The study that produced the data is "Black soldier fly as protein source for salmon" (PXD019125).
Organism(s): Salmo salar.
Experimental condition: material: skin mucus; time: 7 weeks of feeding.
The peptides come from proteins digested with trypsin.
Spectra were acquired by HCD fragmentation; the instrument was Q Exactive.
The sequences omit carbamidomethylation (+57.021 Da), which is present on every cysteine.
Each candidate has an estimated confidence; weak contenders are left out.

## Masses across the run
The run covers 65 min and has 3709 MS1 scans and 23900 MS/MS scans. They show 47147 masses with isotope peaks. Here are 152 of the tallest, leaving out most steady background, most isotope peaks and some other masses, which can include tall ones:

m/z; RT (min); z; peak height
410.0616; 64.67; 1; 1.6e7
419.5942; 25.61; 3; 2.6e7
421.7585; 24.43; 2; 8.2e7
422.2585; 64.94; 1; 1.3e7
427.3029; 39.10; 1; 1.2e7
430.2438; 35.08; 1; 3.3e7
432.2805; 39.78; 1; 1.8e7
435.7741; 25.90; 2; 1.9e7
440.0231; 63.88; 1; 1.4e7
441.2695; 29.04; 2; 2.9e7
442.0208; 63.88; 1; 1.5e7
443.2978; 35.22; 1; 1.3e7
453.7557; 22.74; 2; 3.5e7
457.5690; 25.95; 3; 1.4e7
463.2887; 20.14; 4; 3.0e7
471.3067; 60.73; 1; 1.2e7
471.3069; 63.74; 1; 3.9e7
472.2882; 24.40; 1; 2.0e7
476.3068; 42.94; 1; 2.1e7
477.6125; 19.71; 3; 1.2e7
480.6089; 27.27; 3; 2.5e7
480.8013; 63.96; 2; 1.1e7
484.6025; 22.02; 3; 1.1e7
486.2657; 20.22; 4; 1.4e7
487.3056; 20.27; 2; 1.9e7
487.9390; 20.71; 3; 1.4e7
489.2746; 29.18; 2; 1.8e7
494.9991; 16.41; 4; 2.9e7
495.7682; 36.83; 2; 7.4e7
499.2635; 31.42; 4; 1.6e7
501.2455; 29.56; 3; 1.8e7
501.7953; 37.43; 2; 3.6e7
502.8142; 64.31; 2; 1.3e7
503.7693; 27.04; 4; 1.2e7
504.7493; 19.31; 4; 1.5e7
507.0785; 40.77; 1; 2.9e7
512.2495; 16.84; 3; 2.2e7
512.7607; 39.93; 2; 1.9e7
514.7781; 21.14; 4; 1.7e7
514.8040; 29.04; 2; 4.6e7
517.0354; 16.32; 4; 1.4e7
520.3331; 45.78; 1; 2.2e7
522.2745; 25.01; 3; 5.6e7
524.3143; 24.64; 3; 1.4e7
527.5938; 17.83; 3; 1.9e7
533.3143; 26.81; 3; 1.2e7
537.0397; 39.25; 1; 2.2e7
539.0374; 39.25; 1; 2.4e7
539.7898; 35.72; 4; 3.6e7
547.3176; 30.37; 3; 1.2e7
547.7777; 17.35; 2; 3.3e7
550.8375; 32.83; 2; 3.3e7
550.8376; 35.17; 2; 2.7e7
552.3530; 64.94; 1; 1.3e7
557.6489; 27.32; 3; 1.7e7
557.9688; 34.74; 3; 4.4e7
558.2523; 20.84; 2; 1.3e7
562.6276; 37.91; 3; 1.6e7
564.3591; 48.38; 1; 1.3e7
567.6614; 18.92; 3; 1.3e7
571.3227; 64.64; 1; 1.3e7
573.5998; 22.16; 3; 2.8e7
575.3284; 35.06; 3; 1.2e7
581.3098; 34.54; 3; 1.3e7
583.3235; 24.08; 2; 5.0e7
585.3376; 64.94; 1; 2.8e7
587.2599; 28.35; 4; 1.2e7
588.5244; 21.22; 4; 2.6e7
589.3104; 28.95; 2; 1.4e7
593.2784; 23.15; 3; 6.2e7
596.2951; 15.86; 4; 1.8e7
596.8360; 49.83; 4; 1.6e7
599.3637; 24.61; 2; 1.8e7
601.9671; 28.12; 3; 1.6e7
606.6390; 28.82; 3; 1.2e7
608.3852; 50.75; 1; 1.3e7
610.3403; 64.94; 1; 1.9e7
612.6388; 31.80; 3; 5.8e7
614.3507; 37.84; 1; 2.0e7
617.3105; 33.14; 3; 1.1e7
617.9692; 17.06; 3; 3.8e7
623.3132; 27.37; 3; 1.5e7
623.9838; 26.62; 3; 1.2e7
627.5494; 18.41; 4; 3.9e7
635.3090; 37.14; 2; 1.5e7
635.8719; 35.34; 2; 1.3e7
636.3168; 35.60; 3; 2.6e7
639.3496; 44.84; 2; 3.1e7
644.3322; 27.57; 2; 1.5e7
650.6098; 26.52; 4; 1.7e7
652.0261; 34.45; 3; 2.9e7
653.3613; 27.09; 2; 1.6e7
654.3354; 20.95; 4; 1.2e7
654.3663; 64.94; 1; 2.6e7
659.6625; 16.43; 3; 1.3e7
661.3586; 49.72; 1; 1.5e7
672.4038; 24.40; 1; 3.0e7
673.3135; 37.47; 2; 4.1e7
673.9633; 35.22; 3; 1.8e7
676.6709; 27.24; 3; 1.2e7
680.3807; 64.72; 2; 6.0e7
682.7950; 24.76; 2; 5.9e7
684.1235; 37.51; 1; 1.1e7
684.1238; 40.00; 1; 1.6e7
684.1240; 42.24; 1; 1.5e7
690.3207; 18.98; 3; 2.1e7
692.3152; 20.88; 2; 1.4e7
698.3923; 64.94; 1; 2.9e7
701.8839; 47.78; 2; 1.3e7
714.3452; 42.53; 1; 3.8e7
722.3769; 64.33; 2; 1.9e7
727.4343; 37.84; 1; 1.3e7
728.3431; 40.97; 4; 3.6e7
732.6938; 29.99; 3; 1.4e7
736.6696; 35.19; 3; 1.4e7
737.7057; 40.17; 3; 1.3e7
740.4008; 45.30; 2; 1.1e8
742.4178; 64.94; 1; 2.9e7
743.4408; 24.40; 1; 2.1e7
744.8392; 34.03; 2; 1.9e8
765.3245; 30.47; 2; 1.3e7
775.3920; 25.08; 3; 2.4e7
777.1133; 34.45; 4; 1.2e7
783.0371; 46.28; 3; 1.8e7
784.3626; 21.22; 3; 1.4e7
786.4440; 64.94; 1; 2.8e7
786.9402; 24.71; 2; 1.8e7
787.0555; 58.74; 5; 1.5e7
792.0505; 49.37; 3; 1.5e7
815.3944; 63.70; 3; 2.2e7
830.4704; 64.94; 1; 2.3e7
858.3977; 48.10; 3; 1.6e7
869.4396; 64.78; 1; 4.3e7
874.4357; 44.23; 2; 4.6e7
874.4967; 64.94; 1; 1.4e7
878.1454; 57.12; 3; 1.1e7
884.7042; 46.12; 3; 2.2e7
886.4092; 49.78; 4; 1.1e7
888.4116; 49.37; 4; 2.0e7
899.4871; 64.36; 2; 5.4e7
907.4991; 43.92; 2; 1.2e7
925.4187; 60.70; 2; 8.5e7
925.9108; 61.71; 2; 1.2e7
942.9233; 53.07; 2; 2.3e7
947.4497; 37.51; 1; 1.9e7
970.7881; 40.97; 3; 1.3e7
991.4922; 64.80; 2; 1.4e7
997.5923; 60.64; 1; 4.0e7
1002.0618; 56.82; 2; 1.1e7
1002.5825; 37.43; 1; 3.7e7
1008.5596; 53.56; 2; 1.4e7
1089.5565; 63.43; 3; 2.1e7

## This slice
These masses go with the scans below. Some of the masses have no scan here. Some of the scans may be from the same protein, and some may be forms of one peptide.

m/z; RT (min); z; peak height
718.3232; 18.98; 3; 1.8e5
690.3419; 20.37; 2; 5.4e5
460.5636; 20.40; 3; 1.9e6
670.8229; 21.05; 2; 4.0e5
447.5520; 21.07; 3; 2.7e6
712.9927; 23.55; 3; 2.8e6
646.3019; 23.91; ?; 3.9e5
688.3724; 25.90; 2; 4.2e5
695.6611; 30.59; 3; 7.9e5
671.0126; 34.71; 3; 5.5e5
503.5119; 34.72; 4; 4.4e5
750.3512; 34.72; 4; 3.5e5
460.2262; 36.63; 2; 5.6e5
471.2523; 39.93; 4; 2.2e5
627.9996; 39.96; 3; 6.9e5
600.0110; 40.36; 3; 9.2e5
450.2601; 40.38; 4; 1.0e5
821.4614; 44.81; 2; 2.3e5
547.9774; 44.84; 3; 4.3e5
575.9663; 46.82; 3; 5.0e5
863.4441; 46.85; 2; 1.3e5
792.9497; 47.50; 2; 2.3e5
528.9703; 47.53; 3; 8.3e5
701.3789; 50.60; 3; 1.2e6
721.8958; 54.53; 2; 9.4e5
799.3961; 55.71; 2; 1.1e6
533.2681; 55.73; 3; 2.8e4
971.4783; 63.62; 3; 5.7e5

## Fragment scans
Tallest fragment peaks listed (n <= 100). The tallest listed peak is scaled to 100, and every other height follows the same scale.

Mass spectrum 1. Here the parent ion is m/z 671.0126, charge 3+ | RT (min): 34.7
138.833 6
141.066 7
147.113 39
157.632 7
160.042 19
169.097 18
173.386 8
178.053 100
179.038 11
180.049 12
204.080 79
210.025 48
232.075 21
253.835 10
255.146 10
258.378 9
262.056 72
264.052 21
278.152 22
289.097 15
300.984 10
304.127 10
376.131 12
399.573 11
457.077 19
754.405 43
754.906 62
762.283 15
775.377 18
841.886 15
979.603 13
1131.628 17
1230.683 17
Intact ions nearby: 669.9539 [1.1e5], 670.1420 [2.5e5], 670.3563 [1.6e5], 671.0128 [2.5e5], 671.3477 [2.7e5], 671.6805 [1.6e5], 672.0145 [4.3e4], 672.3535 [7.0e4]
Peptide call: CAGSKPAFFAERLNLAMK (very likely, 90%)
From: Annexin (ANXA1, B5XCU8)
Marked peaks: 147.113: y1, 204.080: a2, 232.075: b2, 278.152: y2, 289.097: b3, 376.131: b4, 754.405: y13²⁺, 754.906: y13²⁺ isotope, 775.377: b14²⁺

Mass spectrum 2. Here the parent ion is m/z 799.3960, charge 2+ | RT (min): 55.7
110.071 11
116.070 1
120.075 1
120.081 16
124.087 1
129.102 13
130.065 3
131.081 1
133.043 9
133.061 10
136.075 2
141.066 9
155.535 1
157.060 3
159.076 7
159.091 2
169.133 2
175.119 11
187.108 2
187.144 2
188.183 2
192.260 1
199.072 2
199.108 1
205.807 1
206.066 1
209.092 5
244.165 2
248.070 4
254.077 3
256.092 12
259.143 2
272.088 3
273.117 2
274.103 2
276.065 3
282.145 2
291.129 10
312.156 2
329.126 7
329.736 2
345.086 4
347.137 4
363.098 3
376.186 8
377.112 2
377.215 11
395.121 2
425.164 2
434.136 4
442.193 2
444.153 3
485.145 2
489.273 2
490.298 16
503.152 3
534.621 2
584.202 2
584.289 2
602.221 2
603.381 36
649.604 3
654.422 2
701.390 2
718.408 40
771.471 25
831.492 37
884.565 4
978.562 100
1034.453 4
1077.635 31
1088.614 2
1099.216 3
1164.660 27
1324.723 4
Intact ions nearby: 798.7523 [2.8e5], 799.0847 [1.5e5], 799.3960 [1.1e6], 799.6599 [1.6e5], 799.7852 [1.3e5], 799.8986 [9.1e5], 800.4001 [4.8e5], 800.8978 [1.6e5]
Peptide call: GTDCSVFIDILTTR (near certain, 99%)
From: Annexin (ANXA1, B5XCU8)
Marked peaks: 120.081: imm F, 131.081: a2, 133.043: imm C(cam), 141.066: b2-H2O, 159.076: b2, 175.119: y1, 187.108: internal-SV, 248.070: internal-CS, 256.092: b3-H2O, 259.143: y2-NH3, 274.103: b3, 276.065: internal-DC, 329.126: internal-CSV-H2O, 345.086: internal-DCS-H2O, 347.137: internal-CSV, 363.098: internal-DCS, 376.186: internal-FID, 377.112: internal-TDC, 377.215: y3, 434.136: b4, 489.273: internal-FIDI, 490.298: y4, 503.152: b5-H2O, 602.221: b6-H2O, 603.381: y5, 718.408: y6, 831.492: y7, 978.562: y8, 1077.635: y9, 1164.660: y10

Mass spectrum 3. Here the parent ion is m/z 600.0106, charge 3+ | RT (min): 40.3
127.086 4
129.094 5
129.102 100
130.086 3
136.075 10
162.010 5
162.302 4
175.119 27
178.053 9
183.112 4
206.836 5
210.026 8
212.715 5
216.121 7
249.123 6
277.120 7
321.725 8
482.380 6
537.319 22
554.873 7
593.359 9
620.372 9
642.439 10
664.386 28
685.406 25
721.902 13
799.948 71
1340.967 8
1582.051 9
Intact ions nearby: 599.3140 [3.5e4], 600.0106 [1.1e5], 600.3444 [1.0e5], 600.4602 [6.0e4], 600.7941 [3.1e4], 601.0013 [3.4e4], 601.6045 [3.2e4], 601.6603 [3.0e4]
Peptide call: AKGVDENTIIDVLVRR (very likely, 90%)
From: Annexin (ANXA1, B5XCU8)
Marked peaks: 175.119: y1, 183.112: b2-NH3, 321.725: y5²⁺, 642.439: y5, 664.386: y11²⁺, 721.902: y12²⁺, 799.948: y14²⁺

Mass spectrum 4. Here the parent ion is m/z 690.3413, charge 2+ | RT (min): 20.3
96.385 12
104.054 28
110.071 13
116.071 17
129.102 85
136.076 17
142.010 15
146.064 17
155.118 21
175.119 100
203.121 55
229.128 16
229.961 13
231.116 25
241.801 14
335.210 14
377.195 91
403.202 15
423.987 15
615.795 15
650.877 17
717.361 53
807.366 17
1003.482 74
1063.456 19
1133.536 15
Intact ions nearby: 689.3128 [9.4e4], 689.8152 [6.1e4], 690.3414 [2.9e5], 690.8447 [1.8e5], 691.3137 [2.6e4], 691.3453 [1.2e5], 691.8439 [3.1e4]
Peptide call: VMVSRSEVDMAR (very likely, 90%)
From: a variant or close relative of Annexin (ANXA1, B5XCU8)
Marked peaks: 104.054: imm M, 175.119: y1, 203.121: a2, 229.128: y2-NH3, 231.116: b2, 377.195: y3, 807.366: y7, 1003.482: b9

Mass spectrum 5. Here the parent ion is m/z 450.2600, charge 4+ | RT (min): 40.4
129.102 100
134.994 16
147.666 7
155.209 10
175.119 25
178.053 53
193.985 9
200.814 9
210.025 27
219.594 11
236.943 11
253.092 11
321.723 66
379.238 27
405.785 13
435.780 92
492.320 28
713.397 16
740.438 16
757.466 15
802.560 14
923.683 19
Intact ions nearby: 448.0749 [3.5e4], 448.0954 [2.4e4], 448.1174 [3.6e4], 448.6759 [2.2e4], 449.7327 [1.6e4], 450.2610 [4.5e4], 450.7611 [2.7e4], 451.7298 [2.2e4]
Peptide call: AKGVDENTIIDVLVRR (very likely, 90%)
From: Annexin (ANXA1, B5XCU8)
Marked peaks: 175.119: y1, 321.723: y5²⁺, 379.238: y6²⁺, 435.780: y7²⁺, 492.320: y8²⁺, 713.397: y12-NH3²⁺, 740.438: y6-NH3, 757.466: y6

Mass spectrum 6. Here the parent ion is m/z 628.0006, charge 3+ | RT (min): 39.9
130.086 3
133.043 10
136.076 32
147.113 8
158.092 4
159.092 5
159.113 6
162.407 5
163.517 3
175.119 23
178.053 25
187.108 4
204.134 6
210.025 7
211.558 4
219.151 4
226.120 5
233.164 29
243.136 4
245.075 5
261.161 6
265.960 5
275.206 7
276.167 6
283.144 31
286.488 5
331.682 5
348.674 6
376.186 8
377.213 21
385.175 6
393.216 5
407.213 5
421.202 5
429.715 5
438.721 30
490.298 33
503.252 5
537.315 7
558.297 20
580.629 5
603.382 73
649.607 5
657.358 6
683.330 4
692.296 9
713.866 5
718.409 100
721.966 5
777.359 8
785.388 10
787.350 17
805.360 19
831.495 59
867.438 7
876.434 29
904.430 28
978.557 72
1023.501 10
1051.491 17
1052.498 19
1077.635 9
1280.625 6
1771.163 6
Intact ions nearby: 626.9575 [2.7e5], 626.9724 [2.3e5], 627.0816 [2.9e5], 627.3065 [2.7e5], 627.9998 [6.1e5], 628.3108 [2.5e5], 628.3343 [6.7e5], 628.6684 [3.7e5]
Compared with scan 2, this peptide measures about 284.20 Da heavier. The peaks in common include that scan's y1, y3, y4, y5, y6, y7, y8 and y9. Moved by the same mass: that scan's b3 to 558.297 (b5 here).
Peptide call: RKGTDCSVFIDILTTR (near certain, 99%)
From: Annexin (ANXA1, B5XCU8)
Marked peaks: 133.043: imm C(cam), 158.092: y1-NH3, 159.113: internal-SV-CO, 175.119: y1, 187.108: internal-SV, 233.164: internal-FI-CO, 261.161: internal-FI, 276.167: y2, 376.186: internal-FID, 377.213: y3, 490.298: y4, 558.297: b5, 603.382: y5, 718.409: y6, 787.350: b7-H2O, 805.360: b7, 831.495: y7, 876.434: a8, 904.430: b8, 978.557: y8, 1023.501: a9, 1051.491: b9, 1052.498: b9 isotope, 1077.635: y9

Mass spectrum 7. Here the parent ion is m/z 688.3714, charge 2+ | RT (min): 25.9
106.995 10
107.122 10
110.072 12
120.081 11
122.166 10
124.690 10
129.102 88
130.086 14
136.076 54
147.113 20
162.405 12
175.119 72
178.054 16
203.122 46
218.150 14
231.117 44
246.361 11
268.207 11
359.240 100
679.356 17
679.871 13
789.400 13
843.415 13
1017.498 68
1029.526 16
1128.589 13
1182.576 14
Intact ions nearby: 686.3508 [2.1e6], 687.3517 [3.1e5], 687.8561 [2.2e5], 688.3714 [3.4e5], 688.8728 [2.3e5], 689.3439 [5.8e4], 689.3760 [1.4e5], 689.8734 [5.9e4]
Peptide call: VMVSRSEIDLAR (likely, 80%); or something unlisted (long shot, 20%)
From: Annexin (ANXA1, B5XCU8), if the peptide is right
Marked peaks: 175.119: y1, 203.122: a2, 231.117: b2, 359.240: y3, 789.400: b7, 1017.498: b9, 1029.526: y9-NH3, 1128.589: y10-NH3

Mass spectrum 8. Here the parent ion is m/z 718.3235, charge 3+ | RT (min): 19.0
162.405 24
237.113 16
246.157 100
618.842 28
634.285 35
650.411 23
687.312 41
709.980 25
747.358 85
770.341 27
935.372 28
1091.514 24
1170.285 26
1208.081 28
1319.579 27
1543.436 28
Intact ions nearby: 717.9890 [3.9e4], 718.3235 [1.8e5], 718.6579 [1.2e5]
Peptide call: ATRNEDTM[Oxidation]VNQELADSDAR isolated at M+1 (very likely, 90%)
From: Annexin (ANXA1, B5XCU8)
Marked peaks: 246.157: y2, 634.285: y6, 687.312: b6, 747.358: y7, 770.341: b7-H2O, 935.372: b8

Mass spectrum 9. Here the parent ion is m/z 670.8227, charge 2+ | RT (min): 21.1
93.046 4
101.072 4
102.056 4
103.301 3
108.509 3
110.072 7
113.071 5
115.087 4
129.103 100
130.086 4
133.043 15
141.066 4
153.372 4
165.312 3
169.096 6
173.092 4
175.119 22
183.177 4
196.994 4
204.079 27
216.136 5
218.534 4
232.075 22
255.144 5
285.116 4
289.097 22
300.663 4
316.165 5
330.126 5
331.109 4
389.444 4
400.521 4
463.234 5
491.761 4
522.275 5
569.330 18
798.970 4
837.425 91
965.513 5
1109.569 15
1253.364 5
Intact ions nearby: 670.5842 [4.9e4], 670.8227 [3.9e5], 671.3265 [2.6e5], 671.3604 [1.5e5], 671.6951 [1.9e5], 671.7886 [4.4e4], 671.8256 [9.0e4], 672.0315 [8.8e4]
Peptide call: CAGSKPAFFAER (near certain, 99%)
From: Annexin (ANXA1, B5XCU8)
Marked peaks: 102.056: imm E, 133.043: a1, 169.096: internal-PA, 175.119: y1, 204.079: a2, 216.136: internal-SK, 232.075: b2, 289.097: b3, 316.165: internal-PAF, 463.234: internal-PAFF, 837.425: y7, 965.513: y8, 1109.569: y10

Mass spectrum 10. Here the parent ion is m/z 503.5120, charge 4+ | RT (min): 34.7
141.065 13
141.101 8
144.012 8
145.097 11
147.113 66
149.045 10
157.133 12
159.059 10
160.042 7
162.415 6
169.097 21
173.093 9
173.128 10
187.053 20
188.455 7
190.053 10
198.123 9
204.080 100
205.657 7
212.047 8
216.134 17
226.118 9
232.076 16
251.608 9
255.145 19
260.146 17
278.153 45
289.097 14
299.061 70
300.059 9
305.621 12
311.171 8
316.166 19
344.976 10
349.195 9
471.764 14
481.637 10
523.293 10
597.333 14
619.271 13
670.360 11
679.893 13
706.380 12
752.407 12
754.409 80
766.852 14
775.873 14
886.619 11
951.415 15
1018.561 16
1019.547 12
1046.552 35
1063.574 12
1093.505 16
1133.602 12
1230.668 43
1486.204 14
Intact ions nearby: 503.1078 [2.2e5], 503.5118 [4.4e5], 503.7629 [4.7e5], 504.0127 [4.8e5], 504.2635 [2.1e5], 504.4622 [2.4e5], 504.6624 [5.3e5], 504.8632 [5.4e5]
The same neutral mass as scan 1, in a different charge state and at about the same time. Recurring here: scan 1's b2, b3, y1, y2 and y13²⁺.
Peptide call: CAGSKPAFFAERLNLAMK (very likely, 90%)
From: Annexin (ANXA1, B5XCU8)
Marked peaks: 147.113: y1, 204.080: a2, 232.076: b2, 278.153: y2, 289.097: b3, 316.166: internal-PAF, 349.195: y3, 523.293: y9²⁺, 670.360: y11²⁺, 754.409: y13²⁺

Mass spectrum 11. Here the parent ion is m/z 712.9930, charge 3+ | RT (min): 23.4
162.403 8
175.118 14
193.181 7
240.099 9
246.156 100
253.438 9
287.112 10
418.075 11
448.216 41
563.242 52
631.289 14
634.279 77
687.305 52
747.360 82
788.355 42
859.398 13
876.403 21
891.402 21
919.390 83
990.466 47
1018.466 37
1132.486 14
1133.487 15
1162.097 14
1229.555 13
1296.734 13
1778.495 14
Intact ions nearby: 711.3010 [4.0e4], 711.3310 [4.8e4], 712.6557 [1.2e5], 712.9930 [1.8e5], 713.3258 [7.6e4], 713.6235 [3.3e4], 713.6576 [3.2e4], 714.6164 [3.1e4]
Peptide call: ATRNEDTMVNQELADSDAR isolated at M+1 (near certain, 98%)
From: Annexin (ANXA1, B5XCU8)
Marked peaks: 175.118: y1, 246.156: y2, 448.216: y4, 563.242: y5, 634.279: y6, 687.305: b6, 747.360: y7, 788.355: b7, 876.403: y8, 891.402: a8, 919.390: b8, 990.466: a9, 1018.466: b9, 1132.486: b10, 1133.487: b10 isotope

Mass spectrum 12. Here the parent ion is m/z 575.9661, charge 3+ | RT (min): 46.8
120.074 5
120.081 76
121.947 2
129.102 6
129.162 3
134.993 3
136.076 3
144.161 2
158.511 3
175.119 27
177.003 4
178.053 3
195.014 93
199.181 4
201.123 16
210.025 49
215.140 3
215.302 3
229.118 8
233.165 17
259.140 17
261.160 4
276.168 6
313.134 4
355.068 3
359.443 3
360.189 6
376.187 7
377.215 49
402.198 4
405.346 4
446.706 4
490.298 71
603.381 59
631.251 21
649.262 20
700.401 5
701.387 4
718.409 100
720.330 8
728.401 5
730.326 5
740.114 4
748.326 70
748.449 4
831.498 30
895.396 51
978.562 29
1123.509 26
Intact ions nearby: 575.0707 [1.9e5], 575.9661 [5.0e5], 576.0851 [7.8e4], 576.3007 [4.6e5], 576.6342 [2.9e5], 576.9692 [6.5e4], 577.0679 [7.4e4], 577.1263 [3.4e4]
Against scan 2, the neutral mass is about 128.10 Da heavier. Shared peaks include scan 2's y1, y3, y4, y5, y6, y7 and y8. Moved by the same mass: scan 2's b3 to 402.198 (b4 here).
Peptide call: KGTDCSVFIDILTTR (near certain, 99%)
From: Annexin (ANXA1, B5XCU8)
Marked peaks: 120.081: imm F, 175.119: y1, 201.123: internal-ID-CO, 215.140: internal-LT, 229.118: internal-ID, 233.165: internal-FI-CO, 259.140: y2-NH3, 261.160: internal-FI, 276.168: y2, 360.189: y3-NH3, 376.187: internal-FID, 377.215: y3, 402.198: b4, 490.298: y4, 603.381: y5, 631.251: b6-H2O, 649.262: b6, 700.401: y6-H2O, 701.387: y6-NH3, 718.409: y6, 720.330: a7, 730.326: b7-H2O, 748.326: b7, 831.498: y7, 895.396: b8, 978.562: y8, 1123.509: b10

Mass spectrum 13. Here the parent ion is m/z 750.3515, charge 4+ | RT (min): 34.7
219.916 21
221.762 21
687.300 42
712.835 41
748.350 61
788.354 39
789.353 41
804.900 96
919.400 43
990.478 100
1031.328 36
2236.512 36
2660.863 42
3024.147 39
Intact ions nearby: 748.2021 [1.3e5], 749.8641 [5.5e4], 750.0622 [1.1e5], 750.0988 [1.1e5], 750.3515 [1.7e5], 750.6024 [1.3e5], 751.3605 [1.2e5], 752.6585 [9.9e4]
Peptide call: ATRNEDTMVNQELADSDARALYEAGEK isolated at M+1 (very likely, 90%)
From: Annexin (ANXA1, B5XCU8)
Marked peaks: 687.300: b6, 712.835: y13²⁺, 748.350: y14²⁺, 788.354: b7, 789.353: b7 isotope, 804.900: y15²⁺, 919.400: b8, 990.478: y18²⁺

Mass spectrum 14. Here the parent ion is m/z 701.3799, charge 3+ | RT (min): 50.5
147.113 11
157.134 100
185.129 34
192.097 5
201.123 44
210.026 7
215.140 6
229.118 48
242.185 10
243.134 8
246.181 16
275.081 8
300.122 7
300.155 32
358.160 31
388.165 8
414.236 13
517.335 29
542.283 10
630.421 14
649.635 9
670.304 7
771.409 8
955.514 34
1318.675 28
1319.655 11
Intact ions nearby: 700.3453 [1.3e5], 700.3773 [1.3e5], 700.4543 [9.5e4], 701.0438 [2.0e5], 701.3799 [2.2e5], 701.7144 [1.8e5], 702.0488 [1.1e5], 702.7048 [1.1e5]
Peptide call: AIDLELKGDIENCLTAVVK isolated at M+1 (near certain, 99%)
From: Annexin (ANXA1, B5XCU8)
Marked peaks: 147.113: y1, 157.134: a2, 185.129: b2, 201.123: internal-ID-CO, 215.140: internal-LT, 229.118: internal-ID, 242.185: internal-LK, 243.134: internal-LE, 246.181: y2, 275.081: internal-NC, 300.155: b3, 358.160: internal-DLE, 388.165: internal-NCL, 414.236: internal-LKGD, 517.335: y5, 542.283: b5, 630.421: y6, 955.514: b9, 1318.675: y12

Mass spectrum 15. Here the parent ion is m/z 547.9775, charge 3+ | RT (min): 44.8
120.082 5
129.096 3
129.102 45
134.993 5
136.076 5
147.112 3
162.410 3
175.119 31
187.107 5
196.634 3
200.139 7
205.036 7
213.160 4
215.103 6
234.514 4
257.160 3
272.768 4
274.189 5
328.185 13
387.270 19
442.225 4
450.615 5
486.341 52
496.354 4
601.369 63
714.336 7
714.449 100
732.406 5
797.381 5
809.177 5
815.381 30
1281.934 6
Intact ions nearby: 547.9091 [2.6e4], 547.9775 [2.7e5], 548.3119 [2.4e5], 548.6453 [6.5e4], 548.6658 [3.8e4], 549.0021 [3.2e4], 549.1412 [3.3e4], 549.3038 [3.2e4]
Peptide call: AKGVDENTIIDVLVR (near certain, 99%)
From: Annexin (ANXA1, B5XCU8)
Marked peaks: 175.119: y1, 187.107: internal-VD-CO, 200.139: b2, 213.160: internal-VL, 215.103: internal-VD, 257.160: b3, 274.189: y2, 328.185: internal-IDV, 387.270: y3, 486.341: y4, 601.369: y5, 714.336: b7, 714.449: y6, 797.381: b8-H2O, 815.381: b8

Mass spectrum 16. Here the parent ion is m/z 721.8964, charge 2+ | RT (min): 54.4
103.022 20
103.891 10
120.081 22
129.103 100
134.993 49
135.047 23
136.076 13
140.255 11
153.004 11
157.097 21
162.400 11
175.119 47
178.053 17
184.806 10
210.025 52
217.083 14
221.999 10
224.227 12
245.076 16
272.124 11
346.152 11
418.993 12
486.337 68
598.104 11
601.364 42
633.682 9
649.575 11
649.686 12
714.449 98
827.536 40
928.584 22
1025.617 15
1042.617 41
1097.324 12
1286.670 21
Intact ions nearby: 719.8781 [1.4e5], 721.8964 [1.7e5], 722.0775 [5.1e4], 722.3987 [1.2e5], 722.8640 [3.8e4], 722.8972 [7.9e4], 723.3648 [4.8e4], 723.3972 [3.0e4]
Against scan 15, this peptide measures about 199.13 Da lighter. Shared peaks include that scan's y1, y4, y5 and y6.
Peptide call: GVDENTIIDVLVR (near certain, 99%)
From: Annexin (ANXA1, B5XCU8)
Marked peaks: 129.103: a2, 157.097: b2, 175.119: y1, 217.083: internal-DE-CO, 245.076: internal-DE, 272.124: b3, 486.337: y4, 601.364: y5, 714.449: y6, 827.536: y7, 928.584: y8, 1042.617: y9

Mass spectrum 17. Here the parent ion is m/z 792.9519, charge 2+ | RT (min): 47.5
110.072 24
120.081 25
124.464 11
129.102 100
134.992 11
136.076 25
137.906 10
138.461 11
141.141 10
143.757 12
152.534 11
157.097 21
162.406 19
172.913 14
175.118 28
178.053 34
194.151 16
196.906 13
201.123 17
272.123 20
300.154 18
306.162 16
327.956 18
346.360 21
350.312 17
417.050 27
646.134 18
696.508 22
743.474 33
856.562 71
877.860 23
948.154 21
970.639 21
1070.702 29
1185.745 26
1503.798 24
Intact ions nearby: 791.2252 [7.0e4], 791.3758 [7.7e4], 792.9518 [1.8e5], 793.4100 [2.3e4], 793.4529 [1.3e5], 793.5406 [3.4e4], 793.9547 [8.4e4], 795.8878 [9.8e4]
Peptide call: GVDENTIIEVLVKR (very likely, 90%)
From: a variant or close relative of Annexin (ANXA1, B5XCU8)
Marked peaks: 129.102: a2, 157.097: b2, 175.118: y1, 272.123: b3, 743.474: y6, 856.562: y7

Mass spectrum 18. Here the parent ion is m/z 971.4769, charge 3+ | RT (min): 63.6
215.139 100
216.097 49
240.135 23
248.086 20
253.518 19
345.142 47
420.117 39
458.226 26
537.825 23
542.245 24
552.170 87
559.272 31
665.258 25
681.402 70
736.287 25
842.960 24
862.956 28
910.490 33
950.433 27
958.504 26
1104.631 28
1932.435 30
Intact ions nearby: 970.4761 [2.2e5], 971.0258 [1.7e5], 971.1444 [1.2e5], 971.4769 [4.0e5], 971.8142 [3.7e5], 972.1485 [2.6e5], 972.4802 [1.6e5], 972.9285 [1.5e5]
Peptide call: TLSQEILDDTKGDYEKILLALCGSDN isolated at M+1 (toss-up, 60%); or something unlisted (toss-up, 40%)
From: Annexin (ANXA1, B5XCU8), if the peptide is right
Marked peaks: 215.139: b2, 248.086: y2, 345.142: internal-SQE, 420.117: internal-CGSD, 458.226: internal-LSQE, 542.245: b5-NH3, 552.170: y5, 559.272: b5, 665.258: y6, 736.287: y7

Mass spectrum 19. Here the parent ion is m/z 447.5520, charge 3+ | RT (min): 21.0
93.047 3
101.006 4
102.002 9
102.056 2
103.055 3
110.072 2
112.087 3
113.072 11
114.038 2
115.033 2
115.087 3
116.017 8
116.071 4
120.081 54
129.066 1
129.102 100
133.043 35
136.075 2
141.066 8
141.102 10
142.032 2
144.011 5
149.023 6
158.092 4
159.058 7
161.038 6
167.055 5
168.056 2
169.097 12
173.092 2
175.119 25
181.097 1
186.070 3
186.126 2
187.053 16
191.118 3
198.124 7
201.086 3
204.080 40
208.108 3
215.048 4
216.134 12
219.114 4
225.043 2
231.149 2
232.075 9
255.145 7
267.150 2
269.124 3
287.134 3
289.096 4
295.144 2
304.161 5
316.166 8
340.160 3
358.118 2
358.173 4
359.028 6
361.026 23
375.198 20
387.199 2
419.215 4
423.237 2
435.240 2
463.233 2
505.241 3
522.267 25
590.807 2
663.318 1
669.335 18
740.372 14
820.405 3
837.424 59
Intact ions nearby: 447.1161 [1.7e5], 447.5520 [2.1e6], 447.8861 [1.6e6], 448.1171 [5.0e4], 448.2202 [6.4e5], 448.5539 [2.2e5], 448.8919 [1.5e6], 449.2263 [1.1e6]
The same neutral mass as scan 9, in a different charge state and at about the same time. Shared peaks include scan 9's b2, b3, y1 and y7.
Peptide call: CAGSKPAFFAER (near certain, 99%)
From: Annexin (ANXA1, B5XCU8)
Marked peaks: 102.056: imm E, 112.087: imm R-NH3, 120.081: imm F, 129.066: internal-AG, 133.043: a1, 141.102: internal-PA-CO, 158.092: y1-NH3, 169.097: internal-PA, 173.092: internal-AE-CO, 175.119: y1, 191.118: internal-AF-CO, 198.124: internal-SK-H2O, 201.086: internal-AE, 204.080: a2, 216.134: internal-SK, 219.114: internal-AF, 232.075: b2, 267.150: internal-FF-CO, 287.134: y2-NH3, 289.096: b3, 295.144: internal-FF, 304.161: y2, 316.166: internal-PAF, 358.118: b4-H2O, 358.173: y3-NH3, 375.198: y3, 419.215: y7²⁺, 463.233: internal-PAFF, 505.241: y4-NH3, 522.267: y4, 590.807: y11²⁺, 669.335: y5, 740.372: y6, 820.405: y7-NH3, 837.424: y7

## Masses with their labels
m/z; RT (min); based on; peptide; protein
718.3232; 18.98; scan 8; ATRNEDTM[Oxidation]VNQELADSDAR isolated at M+1; ANXA1
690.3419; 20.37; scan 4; VMVSRSEVDMAR; a variant or close relative of ANXA1
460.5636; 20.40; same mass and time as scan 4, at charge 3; VMVSRSEVDMAR; a variant or close relative of ANXA1
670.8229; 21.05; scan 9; CAGSKPAFFAER; ANXA1
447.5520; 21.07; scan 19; CAGSKPAFFAER; ANXA1
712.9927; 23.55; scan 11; ATRNEDTMVNQELADSDAR isolated at M+1; ANXA1
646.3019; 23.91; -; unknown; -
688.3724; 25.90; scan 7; VMVSRSEIDLAR (uncertain); ANXA1, if the peptide is right
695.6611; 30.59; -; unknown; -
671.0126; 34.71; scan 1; CAGSKPAFFAERLNLAMK; ANXA1
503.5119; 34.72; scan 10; CAGSKPAFFAERLNLAMK; ANXA1
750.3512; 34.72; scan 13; ATRNEDTMVNQELADSDARALYEAGEK isolated at M+1; ANXA1
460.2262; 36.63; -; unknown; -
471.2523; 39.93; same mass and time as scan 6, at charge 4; RKGTDCSVFIDILTTR; ANXA1
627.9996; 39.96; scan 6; RKGTDCSVFIDILTTR; ANXA1
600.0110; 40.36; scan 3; AKGVDENTIIDVLVRR; ANXA1
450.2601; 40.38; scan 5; AKGVDENTIIDVLVRR; ANXA1
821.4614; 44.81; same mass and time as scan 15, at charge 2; AKGVDENTIIDVLVR; ANXA1
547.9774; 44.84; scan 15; AKGVDENTIIDVLVR; ANXA1
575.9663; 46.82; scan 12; KGTDCSVFIDILTTR; ANXA1
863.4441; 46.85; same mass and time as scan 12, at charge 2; KGTDCSVFIDILTTR; ANXA1
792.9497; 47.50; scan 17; GVDENTIIEVLVKR; a variant or close relative of ANXA1
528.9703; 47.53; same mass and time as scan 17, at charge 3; GVDENTIIEVLVKR; a variant or close relative of ANXA1
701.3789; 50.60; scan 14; AIDLELKGDIENCLTAVVK isolated at M+1; ANXA1
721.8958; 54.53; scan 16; GVDENTIIDVLVR; ANXA1
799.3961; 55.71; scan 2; GTDCSVFIDILTTR; ANXA1
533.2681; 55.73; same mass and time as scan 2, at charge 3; GTDCSVFIDILTTR; ANXA1
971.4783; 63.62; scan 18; TLSQEILDDTKGDYEKILLALCGSDN isolated at M+1 (uncertain); ANXA1, if the peptide is right

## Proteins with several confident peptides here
- Scans 1, 2, 3, 4, 5, 6, 8, 9, 10, 11, 12, 13, 14, 15, 16, 17 and 19: 13 peptides of Annexin (ANXA1, B5XCU8) or of its close relatives. Scans 7 and 18 may belong here too.